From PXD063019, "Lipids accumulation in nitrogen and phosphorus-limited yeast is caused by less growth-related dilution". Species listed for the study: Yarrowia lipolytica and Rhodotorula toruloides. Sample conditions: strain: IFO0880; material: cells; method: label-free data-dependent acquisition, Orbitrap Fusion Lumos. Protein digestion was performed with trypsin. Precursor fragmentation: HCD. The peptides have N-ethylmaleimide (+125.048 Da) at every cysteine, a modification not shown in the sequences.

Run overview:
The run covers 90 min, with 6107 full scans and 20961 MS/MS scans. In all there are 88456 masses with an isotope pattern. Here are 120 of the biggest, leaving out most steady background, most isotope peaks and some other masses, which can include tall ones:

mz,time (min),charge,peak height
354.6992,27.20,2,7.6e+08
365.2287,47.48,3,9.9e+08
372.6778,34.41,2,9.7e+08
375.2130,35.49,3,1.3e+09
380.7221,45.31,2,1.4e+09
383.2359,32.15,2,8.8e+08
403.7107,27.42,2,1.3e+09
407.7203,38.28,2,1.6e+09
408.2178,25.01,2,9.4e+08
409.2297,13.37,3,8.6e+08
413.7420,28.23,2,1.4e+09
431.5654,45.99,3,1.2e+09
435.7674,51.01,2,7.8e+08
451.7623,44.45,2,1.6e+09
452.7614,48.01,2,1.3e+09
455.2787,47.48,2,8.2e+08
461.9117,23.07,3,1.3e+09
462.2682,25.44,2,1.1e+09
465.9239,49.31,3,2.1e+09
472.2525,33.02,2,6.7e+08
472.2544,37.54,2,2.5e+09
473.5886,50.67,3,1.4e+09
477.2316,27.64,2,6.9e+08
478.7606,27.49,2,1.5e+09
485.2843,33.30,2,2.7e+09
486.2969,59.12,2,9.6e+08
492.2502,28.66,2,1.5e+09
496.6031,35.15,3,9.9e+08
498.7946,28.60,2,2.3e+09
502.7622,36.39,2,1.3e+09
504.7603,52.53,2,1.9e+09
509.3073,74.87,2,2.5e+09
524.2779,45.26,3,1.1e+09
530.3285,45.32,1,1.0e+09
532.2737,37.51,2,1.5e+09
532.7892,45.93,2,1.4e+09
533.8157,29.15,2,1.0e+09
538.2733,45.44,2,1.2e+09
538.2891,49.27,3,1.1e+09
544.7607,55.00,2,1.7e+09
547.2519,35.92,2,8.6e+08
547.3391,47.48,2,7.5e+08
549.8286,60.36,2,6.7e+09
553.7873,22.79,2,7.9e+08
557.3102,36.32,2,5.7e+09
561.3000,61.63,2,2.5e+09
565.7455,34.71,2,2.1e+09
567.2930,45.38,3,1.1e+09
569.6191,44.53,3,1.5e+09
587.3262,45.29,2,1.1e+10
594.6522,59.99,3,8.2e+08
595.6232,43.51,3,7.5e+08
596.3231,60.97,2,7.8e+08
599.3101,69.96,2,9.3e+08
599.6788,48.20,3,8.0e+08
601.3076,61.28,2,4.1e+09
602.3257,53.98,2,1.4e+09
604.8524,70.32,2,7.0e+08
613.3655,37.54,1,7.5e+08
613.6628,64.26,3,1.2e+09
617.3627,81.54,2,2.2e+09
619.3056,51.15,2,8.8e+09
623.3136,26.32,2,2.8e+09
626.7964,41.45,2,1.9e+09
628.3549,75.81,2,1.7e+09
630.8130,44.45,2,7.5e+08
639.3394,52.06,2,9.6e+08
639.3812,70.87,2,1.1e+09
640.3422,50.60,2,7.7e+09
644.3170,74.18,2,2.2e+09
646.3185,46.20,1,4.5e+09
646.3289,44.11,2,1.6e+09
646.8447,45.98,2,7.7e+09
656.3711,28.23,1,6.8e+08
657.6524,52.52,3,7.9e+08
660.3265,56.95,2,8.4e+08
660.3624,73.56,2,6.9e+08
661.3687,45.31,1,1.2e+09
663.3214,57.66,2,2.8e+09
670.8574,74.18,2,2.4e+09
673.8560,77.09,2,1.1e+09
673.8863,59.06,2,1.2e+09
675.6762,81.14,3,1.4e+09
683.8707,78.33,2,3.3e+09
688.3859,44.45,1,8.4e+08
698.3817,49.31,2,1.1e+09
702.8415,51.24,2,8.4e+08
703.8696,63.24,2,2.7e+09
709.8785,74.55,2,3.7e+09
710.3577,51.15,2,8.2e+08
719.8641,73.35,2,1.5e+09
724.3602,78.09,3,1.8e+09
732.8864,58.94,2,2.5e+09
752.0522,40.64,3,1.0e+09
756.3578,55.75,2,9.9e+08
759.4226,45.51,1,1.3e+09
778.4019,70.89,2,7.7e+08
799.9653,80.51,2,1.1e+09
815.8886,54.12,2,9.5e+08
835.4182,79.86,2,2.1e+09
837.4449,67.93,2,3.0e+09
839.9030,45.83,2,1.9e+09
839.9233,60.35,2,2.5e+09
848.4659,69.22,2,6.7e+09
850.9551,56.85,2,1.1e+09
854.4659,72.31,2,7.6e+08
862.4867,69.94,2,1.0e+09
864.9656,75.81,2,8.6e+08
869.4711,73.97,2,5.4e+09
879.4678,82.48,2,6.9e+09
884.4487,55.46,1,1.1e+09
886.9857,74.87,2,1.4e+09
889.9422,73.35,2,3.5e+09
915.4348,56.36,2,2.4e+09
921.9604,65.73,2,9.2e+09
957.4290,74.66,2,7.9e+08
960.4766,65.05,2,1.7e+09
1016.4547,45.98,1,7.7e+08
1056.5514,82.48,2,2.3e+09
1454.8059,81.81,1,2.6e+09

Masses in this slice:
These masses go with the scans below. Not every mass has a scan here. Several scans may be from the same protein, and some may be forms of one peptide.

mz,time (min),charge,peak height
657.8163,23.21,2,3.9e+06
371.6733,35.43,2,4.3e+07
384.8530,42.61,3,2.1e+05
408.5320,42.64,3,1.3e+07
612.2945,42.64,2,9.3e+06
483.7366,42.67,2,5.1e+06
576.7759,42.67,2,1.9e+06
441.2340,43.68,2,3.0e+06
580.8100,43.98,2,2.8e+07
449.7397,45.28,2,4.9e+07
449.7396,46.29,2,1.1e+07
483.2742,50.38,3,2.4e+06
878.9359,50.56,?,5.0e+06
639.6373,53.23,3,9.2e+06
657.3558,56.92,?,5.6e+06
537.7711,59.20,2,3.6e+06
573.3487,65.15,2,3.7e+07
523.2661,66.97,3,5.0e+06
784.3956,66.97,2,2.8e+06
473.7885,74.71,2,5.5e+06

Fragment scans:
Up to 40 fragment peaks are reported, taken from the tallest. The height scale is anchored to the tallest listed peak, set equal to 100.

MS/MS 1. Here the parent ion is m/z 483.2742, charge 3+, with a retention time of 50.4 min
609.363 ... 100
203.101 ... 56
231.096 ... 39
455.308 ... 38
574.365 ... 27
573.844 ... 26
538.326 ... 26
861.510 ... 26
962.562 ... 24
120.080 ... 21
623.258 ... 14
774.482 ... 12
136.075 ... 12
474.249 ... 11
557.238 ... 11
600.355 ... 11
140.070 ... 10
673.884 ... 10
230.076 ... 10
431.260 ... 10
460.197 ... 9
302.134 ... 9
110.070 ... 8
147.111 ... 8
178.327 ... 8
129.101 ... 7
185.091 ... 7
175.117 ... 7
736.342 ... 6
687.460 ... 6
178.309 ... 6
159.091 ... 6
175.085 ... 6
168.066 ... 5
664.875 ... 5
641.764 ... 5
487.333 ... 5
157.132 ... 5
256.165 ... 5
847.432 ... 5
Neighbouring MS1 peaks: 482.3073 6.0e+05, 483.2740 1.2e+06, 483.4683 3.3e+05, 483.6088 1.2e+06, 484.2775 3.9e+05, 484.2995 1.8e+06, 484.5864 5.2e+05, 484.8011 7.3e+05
Assignments: 129.101 y1-H2O; 147.111 y1; 203.101 a2; 231.096 b2; 256.165 internal-AAL; 302.134 b3; 431.260 y8++; 487.333 y4; 538.326 y10++; 573.844 y11++; 574.365 y5; 600.355 y12-H2O++; 609.363 y12++; 664.875 y13-H2O++; 673.884 y13++; 774.482 y7; 861.510 y8; 962.562 y9
Top hit: TEAALTSSLSALRK
Confidence in the match: 0.99
Lower-ranked matches: none found

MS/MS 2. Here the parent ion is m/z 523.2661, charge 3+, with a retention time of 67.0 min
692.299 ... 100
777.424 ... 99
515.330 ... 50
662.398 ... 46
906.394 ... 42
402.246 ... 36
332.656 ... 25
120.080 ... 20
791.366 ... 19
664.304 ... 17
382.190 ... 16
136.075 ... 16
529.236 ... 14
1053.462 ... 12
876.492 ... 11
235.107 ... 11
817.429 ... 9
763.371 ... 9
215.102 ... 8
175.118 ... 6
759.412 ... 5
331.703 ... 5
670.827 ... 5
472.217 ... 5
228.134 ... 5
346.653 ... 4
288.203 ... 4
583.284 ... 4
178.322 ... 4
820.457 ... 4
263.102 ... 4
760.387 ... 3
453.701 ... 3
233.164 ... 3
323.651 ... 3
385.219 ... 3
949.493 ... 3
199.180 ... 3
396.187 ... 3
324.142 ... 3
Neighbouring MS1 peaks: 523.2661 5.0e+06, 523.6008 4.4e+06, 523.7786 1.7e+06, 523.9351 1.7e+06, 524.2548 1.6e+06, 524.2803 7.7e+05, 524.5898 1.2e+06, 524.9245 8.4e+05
Assignments: 120.080 imm(F); 136.075 imm(Y); 175.118 y1; 215.102 internal-VD; 228.134 internal-LN; 235.107 internal-DF-CO; 263.102 internal-DF; 288.203 y2; 331.703 y5++; 346.653 b6++; 385.219 y3-NH3; 396.187 b7++; 402.246 y3; 453.701 b8++; 472.217 b4; 515.330 y4; 529.236 b5; 662.398 y5; 664.304 a6; 692.299 b6; 759.412 y6-H2O; 763.371 a7; 777.424 y6; 791.366 b7; 876.492 y7; 906.394 b8; 1053.462 b9
Top hit: GREEGYVDFLNIR
Confidence in the match: 0.99
Lower-ranked matches: none found

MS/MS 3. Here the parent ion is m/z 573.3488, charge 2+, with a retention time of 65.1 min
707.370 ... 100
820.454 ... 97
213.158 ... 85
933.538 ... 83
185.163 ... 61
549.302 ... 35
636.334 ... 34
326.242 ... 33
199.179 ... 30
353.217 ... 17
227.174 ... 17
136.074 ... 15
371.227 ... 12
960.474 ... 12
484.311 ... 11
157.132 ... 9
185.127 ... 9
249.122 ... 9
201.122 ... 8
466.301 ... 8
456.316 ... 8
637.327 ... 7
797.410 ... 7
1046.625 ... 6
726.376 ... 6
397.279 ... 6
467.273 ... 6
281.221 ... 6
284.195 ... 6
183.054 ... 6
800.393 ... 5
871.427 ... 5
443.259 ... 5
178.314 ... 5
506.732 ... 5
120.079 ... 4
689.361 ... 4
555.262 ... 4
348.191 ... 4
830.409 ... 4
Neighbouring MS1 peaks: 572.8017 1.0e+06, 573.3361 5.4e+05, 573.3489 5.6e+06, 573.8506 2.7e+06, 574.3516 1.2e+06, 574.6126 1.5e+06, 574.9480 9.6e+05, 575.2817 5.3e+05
Assignments: 120.079 imm(F); 157.132 internal-IA-CO; 185.127 internal-IA; 185.163 a2; 199.179 internal-LI-CO; 213.158 b2; 227.174 internal-LI; 249.122 internal-FT; 326.242 b3; 467.273 y9++; 549.302 y5; 636.334 y6; 689.361 y7-H2O; 707.370 y7; 820.454 y8; 933.538 y9; 1046.625 y10
Top hit: VLIIASPGFTK
Confidence in the match: 0.99
Lower-ranked matches: none found

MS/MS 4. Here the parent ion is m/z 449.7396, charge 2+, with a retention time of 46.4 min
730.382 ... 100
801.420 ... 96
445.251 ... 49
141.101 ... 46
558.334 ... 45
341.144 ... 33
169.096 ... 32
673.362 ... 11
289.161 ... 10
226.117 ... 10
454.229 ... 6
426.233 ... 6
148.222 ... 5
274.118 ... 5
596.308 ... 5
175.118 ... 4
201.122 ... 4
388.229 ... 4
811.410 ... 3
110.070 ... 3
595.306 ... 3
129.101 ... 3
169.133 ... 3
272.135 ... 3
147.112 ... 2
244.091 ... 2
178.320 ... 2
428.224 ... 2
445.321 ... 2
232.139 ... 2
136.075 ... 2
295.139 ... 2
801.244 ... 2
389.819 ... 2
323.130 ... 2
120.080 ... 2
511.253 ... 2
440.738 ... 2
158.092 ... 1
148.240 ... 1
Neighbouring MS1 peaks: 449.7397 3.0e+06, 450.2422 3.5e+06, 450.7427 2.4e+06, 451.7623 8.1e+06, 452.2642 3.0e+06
Assignments: 141.101 a2; 158.092 y1-NH3; 169.096 b2; 175.118 y1; 341.144 b4; 388.229 y3; 426.233 a5; 428.224 y4-NH3; 440.738 p-H2O++; 445.251 y4; 454.229 b5; 511.253 b6; 558.334 y5; 730.382 y7
Top hit: APDGLGNVR
Confidence in the match: 0.55
Lower-ranked matches: APGDGLNVR (prob. 0.15); APDGGLNVR (prob. 0.05)

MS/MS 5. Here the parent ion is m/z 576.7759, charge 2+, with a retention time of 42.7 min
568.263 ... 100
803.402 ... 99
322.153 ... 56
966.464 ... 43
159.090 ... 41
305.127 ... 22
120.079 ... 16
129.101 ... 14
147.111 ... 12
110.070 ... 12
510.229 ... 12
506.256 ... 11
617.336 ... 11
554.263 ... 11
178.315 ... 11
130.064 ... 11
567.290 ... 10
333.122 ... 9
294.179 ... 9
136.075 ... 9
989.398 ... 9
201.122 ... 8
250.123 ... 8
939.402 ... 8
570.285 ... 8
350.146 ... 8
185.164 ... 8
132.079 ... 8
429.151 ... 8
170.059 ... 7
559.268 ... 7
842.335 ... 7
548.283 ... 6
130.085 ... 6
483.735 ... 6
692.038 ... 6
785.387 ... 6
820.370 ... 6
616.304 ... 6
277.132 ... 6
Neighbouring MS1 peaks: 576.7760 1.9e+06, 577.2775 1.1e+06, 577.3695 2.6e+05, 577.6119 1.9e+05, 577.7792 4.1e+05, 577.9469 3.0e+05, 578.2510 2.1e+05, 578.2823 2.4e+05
Assignments: 110.070 imm(H); 120.079 imm(F); 129.101 y1-H2O; 130.085 y1-NH3; 136.075 imm(Y); 147.111 y1; 159.090 imm(W); 294.179 y2; 322.153 a2; 350.146 b2; 483.735 y8++; 568.263 p-NH3++; 617.336 y5; 785.387 y7-H2O; 803.402 y7; 966.464 y8
Top hit: WYGESHVFK
Confidence in the match: 0.99
Lower-ranked matches: none found

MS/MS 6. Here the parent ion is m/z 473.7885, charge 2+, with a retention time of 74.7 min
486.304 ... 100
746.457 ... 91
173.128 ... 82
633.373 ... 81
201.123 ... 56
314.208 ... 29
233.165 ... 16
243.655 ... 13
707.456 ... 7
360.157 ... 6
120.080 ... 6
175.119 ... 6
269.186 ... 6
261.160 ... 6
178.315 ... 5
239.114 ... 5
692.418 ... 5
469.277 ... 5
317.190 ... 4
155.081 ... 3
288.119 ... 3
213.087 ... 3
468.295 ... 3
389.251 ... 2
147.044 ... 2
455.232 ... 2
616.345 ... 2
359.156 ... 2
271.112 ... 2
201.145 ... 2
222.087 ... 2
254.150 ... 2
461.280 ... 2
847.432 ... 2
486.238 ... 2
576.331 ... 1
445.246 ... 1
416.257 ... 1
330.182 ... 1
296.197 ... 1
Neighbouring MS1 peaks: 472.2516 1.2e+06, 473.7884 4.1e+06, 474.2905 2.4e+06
Assignments: 120.080 imm(F); 173.128 a2; 175.119 y1; 201.123 b2; 233.165 internal-LF-CO; 243.655 y4++; 261.160 internal-LF; 296.197 b3-H2O; 314.208 b3; 317.190 y5++; 389.251 y3; 461.280 b4; 468.295 y4-H2O; 469.277 y4-NH3; 486.304 y4; 616.345 y5-NH3; 633.373 y5; 746.457 y6
Top hit: SLLFPTLR
Confidence in the match: 0.99
Lower-ranked matches: none found

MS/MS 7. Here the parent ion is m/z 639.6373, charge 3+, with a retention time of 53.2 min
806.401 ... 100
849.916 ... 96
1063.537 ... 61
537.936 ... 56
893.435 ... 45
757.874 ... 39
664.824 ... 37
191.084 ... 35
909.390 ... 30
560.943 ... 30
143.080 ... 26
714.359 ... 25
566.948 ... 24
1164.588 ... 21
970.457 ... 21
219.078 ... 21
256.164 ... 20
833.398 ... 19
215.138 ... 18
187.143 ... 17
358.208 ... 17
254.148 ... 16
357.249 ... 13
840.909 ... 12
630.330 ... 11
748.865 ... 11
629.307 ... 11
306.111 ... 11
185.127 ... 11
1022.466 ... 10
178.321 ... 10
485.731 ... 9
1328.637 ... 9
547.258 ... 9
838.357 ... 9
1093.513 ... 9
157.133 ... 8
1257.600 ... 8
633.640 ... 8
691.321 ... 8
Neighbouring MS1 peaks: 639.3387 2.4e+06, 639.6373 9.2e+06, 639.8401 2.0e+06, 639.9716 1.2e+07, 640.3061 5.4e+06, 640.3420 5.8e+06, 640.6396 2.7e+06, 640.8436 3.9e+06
Assignments: 191.084 a2; 219.078 b2; 306.111 b3; 485.731 y8++; 537.936 y15+++; 566.948 y16+++; 629.307 y11++; 633.640 p-H2O+++; 664.824 y12++; 714.359 y13++; 748.865 y14-H2O++; 757.874 y14++; 806.401 y15++; 833.398 y7; 840.909 y16-H2O++; 849.916 y16++; 970.457 y8; 1257.600 y11; 1328.637 y12
Top hit: SMSPSVASSIHSAEELER
Confidence in the match: 0.90
Lower-ranked matches: none found

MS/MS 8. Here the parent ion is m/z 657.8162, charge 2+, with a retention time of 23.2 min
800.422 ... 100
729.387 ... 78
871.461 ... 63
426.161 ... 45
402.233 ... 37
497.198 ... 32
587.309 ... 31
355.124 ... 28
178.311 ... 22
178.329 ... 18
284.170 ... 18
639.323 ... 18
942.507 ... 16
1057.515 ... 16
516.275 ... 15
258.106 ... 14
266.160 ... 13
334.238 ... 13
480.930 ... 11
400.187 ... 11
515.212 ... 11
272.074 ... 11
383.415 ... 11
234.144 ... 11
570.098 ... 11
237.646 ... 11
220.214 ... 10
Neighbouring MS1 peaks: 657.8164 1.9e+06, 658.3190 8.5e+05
Assignments: 234.144 y2; 258.106 b3; 355.124 b4-H2O; 402.233 y4; 426.161 b5-H2O; 497.198 b6-H2O; 515.212 b6; 516.275 y5; 587.309 y6; 729.387 y8; 800.422 y9; 871.461 y10; 1057.515 y12
Top hit: EGADAAAAAANPASK
Confidence in the match: 0.99
Lower-ranked matches: none found

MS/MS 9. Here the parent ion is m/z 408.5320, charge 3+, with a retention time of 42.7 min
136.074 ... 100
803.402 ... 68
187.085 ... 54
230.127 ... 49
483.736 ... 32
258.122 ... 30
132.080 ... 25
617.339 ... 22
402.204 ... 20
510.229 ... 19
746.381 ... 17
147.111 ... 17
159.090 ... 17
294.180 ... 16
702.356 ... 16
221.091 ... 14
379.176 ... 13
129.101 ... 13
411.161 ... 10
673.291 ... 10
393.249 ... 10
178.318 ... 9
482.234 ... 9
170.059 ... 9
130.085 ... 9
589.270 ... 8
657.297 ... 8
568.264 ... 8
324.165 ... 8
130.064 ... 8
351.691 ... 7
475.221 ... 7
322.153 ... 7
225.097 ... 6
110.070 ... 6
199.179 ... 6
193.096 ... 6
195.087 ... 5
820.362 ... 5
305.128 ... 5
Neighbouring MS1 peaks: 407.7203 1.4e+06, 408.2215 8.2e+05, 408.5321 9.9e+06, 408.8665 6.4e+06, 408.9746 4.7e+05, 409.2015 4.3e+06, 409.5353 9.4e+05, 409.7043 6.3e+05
Compared with scan 5, this peptide measures about 71.04 Da heavier. The two peak together, so the shorter may have broken off the longer in the ion source. Recurring here: scan 5's y1, y2, y5, y7 and y8++.
Assignments: 110.070 imm(H); 129.101 y1-H2O; 130.085 y1-NH3; 136.074 imm(Y); 147.111 y1; 159.090 imm(W); 193.096 internal-YG-CO; 221.091 internal-YG; 225.097 internal-SH; 230.127 a2; 258.122 b2; 294.180 y2; 324.165 internal-SHV; 393.249 y3; 402.204 y7++; 411.161 internal-GESH; 475.221 y8-NH3++; 483.736 y8++; 568.264 y9-NH3++; 617.339 y5; 746.381 y6; 803.402 y7
Top hit: AWYGESHVFK
Confidence in the match: 0.99
Lower-ranked matches: none found

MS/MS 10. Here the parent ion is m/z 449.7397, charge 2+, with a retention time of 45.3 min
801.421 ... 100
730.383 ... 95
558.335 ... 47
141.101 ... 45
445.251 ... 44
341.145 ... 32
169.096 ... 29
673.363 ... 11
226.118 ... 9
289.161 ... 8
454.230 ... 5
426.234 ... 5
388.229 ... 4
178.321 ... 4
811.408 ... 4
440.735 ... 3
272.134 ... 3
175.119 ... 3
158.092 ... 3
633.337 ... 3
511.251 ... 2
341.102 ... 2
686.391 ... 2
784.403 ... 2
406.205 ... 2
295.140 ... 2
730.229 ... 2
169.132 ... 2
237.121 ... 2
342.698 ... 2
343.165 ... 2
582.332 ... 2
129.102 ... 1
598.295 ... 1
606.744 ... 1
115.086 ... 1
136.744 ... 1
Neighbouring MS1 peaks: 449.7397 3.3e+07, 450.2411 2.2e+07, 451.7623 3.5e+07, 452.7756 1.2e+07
Assignments: 141.101 a2; 158.092 y1-NH3; 169.096 b2; 175.119 y1; 226.118 b3; 341.145 b4; 388.229 y3; 440.735 p-H2O++; 511.251 b6; 558.335 y5; 673.363 y6; 730.383 y7
Top hit: APGDGLNVR
Confidence in the match: 0.55
Lower-ranked matches: APDGGLNVR (prob. 0.15)

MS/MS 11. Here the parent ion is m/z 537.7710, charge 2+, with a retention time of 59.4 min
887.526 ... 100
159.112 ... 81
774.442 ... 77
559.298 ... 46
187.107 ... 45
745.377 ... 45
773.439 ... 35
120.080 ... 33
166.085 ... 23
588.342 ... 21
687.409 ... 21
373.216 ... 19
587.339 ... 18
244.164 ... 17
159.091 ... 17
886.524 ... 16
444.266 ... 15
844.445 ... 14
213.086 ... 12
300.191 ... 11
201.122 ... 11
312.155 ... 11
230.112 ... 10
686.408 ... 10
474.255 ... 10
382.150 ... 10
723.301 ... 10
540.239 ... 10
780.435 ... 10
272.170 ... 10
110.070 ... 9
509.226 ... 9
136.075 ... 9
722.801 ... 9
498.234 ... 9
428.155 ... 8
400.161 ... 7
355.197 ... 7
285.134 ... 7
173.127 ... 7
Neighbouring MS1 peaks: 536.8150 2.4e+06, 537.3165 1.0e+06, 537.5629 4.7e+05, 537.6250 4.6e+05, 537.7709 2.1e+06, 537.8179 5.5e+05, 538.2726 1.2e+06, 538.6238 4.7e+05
Assignments: 159.091 imm(W); 213.086 b2-H2O; 272.170 y2; 312.155 b3-H2O; 373.216 y3; 498.234 b4-H2O; 559.298 y4; 745.377 y5; 844.445 y6
Top hit: ETVWWTPR
Confidence in the match: 0.99
Lower-ranked matches: none found

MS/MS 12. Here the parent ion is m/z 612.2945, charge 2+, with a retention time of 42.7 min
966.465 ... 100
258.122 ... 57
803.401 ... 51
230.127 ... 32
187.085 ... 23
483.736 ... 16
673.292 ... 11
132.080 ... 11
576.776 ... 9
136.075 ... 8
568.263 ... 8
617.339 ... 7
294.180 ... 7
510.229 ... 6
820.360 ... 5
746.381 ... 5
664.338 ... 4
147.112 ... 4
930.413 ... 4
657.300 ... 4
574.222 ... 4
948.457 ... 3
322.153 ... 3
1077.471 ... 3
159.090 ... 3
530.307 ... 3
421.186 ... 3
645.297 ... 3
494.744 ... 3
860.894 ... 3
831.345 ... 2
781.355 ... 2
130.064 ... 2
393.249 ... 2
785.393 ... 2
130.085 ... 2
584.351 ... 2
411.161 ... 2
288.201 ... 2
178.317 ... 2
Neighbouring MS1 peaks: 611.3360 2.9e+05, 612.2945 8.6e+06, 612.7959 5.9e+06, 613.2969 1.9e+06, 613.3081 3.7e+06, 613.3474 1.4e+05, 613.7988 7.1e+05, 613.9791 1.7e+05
Same neutral mass as scan 9, in a different charge state and at about the same time. The peaks in common include that scan's b2, y1, y2, y3, y5, y6, y7 and y8++.
Assignments: 130.085 y1-NH3; 136.075 imm(Y); 147.112 y1; 159.090 imm(W); 230.127 a2; 258.122 b2; 294.180 y2; 393.249 y3; 411.161 internal-GESH; 421.186 b3; 483.736 y8++; 530.307 y4; 568.263 y9-NH3++; 576.776 y9++; 617.339 y5; 746.381 y6; 785.393 y7-H2O; 803.401 y7; 831.345 b7; 930.413 b8; 948.457 y8-H2O; 966.465 y8; 1077.471 b9
Top hit: AWYGESHVFK
Confidence in the match: 0.99
Lower-ranked matches: none found

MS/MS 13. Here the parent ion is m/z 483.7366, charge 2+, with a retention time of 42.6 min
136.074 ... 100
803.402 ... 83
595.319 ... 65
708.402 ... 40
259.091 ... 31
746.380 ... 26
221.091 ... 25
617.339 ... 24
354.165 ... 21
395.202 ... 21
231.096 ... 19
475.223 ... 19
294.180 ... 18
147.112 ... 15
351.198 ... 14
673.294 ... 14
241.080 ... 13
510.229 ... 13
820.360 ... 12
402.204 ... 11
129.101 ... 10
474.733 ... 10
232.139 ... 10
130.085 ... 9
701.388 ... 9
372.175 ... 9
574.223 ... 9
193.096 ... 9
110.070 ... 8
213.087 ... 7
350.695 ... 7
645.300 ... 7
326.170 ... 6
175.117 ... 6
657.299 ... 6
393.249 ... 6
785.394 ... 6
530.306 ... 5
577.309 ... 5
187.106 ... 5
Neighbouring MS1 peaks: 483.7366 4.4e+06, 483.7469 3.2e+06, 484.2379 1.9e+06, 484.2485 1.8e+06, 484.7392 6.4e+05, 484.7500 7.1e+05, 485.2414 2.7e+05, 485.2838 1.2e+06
Against scan 5, the neutral mass is about 186.08 Da lighter. The two peak together, so the shorter may have broken off the longer in the ion source. Recurring here: that scan's y1, y2, y5 and y7.
Assignments: 110.070 imm(H); 129.101 y1-H2O; 130.085 y1-NH3; 136.074 imm(Y); 147.112 y1; 193.096 a2; 221.091 b2; 294.180 y2; 393.249 y3; 402.204 y7++; 474.733 p-H2O++; 475.223 p-NH3++; 530.306 y4; 574.223 b5; 617.339 y5; 645.300 a6; 673.294 b6; 746.380 y6; 785.394 y7-H2O; 803.402 y7; 820.360 b7
Top hit: YGESHVFK
Confidence in the match: 0.99
Lower-ranked matches: none found

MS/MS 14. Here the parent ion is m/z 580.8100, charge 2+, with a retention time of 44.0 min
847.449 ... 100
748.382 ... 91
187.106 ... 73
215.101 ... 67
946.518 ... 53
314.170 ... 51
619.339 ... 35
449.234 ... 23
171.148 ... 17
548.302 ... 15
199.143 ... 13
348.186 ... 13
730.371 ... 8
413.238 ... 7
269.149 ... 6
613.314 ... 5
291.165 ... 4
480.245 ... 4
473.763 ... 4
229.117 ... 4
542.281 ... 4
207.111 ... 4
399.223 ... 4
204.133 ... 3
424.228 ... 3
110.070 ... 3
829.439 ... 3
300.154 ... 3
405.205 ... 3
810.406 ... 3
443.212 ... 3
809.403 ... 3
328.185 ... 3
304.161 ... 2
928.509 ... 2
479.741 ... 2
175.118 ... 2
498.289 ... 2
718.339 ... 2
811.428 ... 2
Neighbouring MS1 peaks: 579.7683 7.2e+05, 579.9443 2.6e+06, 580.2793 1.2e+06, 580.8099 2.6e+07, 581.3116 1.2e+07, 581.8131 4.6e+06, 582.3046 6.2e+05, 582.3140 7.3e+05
Assignments: 171.148 internal-VV-CO; 187.106 a2; 199.143 internal-VV; 204.133 y2; 215.101 b2; 229.117 internal-VE; 291.165 y3; 300.154 internal-VEA; 314.170 b3; 328.185 internal-VVE; 348.186 y4; 399.223 internal-VVEA; 413.238 b4; 424.228 y9++; 449.234 y5; 473.763 y10++; 542.281 b5; 548.302 y6; 613.314 b6; 619.339 y7; 730.371 y8-H2O; 748.382 y8; 829.439 y9-H2O; 847.449 y9; 928.509 y10-H2O; 946.518 y10
Top hit: DVVVEAVTGSGK
Confidence in the match: 0.99
Lower-ranked matches: none found

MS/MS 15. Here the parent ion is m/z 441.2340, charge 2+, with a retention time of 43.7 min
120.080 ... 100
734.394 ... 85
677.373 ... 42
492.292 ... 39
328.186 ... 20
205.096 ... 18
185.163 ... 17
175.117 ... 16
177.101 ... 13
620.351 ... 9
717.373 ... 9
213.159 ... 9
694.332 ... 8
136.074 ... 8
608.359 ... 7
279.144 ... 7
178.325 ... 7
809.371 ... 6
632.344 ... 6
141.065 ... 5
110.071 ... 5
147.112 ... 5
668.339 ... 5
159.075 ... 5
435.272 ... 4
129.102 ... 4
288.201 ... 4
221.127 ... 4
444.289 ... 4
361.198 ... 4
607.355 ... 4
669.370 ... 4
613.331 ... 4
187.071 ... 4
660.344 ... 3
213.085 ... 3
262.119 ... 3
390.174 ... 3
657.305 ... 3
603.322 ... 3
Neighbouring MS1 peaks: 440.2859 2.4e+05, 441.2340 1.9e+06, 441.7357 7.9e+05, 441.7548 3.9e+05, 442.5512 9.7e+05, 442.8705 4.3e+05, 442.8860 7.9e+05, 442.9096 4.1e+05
Assignments: 120.080 imm(F); 175.117 y1; 177.101 a2; 205.096 b2; 262.119 b3; 288.201 y2; 390.174 b4; 435.272 y3; 492.292 y4; 603.322 y5-NH3; 620.351 y5; 660.344 y6-NH3; 677.373 y6; 717.373 y7-NH3; 734.394 y7
Top hit: FGGQGFIR
Confidence in the match: 0.99
Lower-ranked matches: none found

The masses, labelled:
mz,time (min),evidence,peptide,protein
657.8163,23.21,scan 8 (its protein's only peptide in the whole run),EGADAAAAAANPASK,DNA 3'-5' helicase (A0A0K3CDU2) (rests on one peptide)
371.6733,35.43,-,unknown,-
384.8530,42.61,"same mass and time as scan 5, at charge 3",WYGESHVFK,Protein DOM34 homolog (A0A061BQJ9)
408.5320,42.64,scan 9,AWYGESHVFK,Protein DOM34 homolog (A0A061BQJ9)
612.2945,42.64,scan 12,AWYGESHVFK,Protein DOM34 homolog (A0A061BQJ9)
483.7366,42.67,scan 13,YGESHVFK,Protein DOM34 homolog (A0A061BQJ9)
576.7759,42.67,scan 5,WYGESHVFK,Protein DOM34 homolog (A0A061BQJ9)
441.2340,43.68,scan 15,FGGQGFIR,"Dopey, N-terminal-domain containing protein (A0A0K3C9K5)"
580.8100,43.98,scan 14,DVVVEAVTGSGK,ATP-dependent RNA helicase (A0A511K974)
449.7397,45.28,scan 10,APGDGLNVR (uncertain),-
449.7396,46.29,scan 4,APDGLGNVR (uncertain),-
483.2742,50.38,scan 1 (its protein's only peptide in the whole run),TEAALTSSLSALRK,Uncharacterized protein (A0A2T0A2X9) (rests on one peptide)
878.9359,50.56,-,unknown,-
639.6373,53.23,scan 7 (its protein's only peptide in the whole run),SMSPSVASSIHSAEELER,RHTO0S29e00562g1_1 (A0A061BJT8) (rests on one peptide)
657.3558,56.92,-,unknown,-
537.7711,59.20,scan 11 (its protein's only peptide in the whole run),ETVWWTPR,BY PROTMAP: gi|472582000|gb|EMS19708.1| sister chromatid cohesion protein [Rhodosporidium toruloides NP11] (A0A0K3C907) (rests on one peptide)
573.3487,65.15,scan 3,VLIIASPGFTK,Protein DOM34 homolog (A0A061BQJ9)
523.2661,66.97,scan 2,GREEGYVDFLNIR,ATP-dependent RNA helicase (A0A511K974)
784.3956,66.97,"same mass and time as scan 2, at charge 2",GREEGYVDFLNIR,ATP-dependent RNA helicase (A0A511K974)
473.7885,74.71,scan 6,SLLFPTLR,"Dopey, N-terminal-domain containing protein (A0A0K3C9K5)"

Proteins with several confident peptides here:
- Scans 2 and 14: 2 peptides of ATP-dependent RNA helicase (Rt10032_c02g0899, A0A511K974). These scans cover residues 55-66 and 441-453 of its 721 residues.
- Scans 3, 5, 9, 12 and 13: 4 peptides of Protein DOM34 homolog (RHTO0S_25e01772g, A0A061BQJ9). These scans cover residues 237-247 and 325-334 of its 433 residues.
- Scans 6 and 15: 2 peptides of Dopey, N-terminal-domain containing protein (FGENESH: predicted gene_2.245, A0A0K3C9K5). These scans cover residues 903-910 and 1399-1406 of its 1877 residues.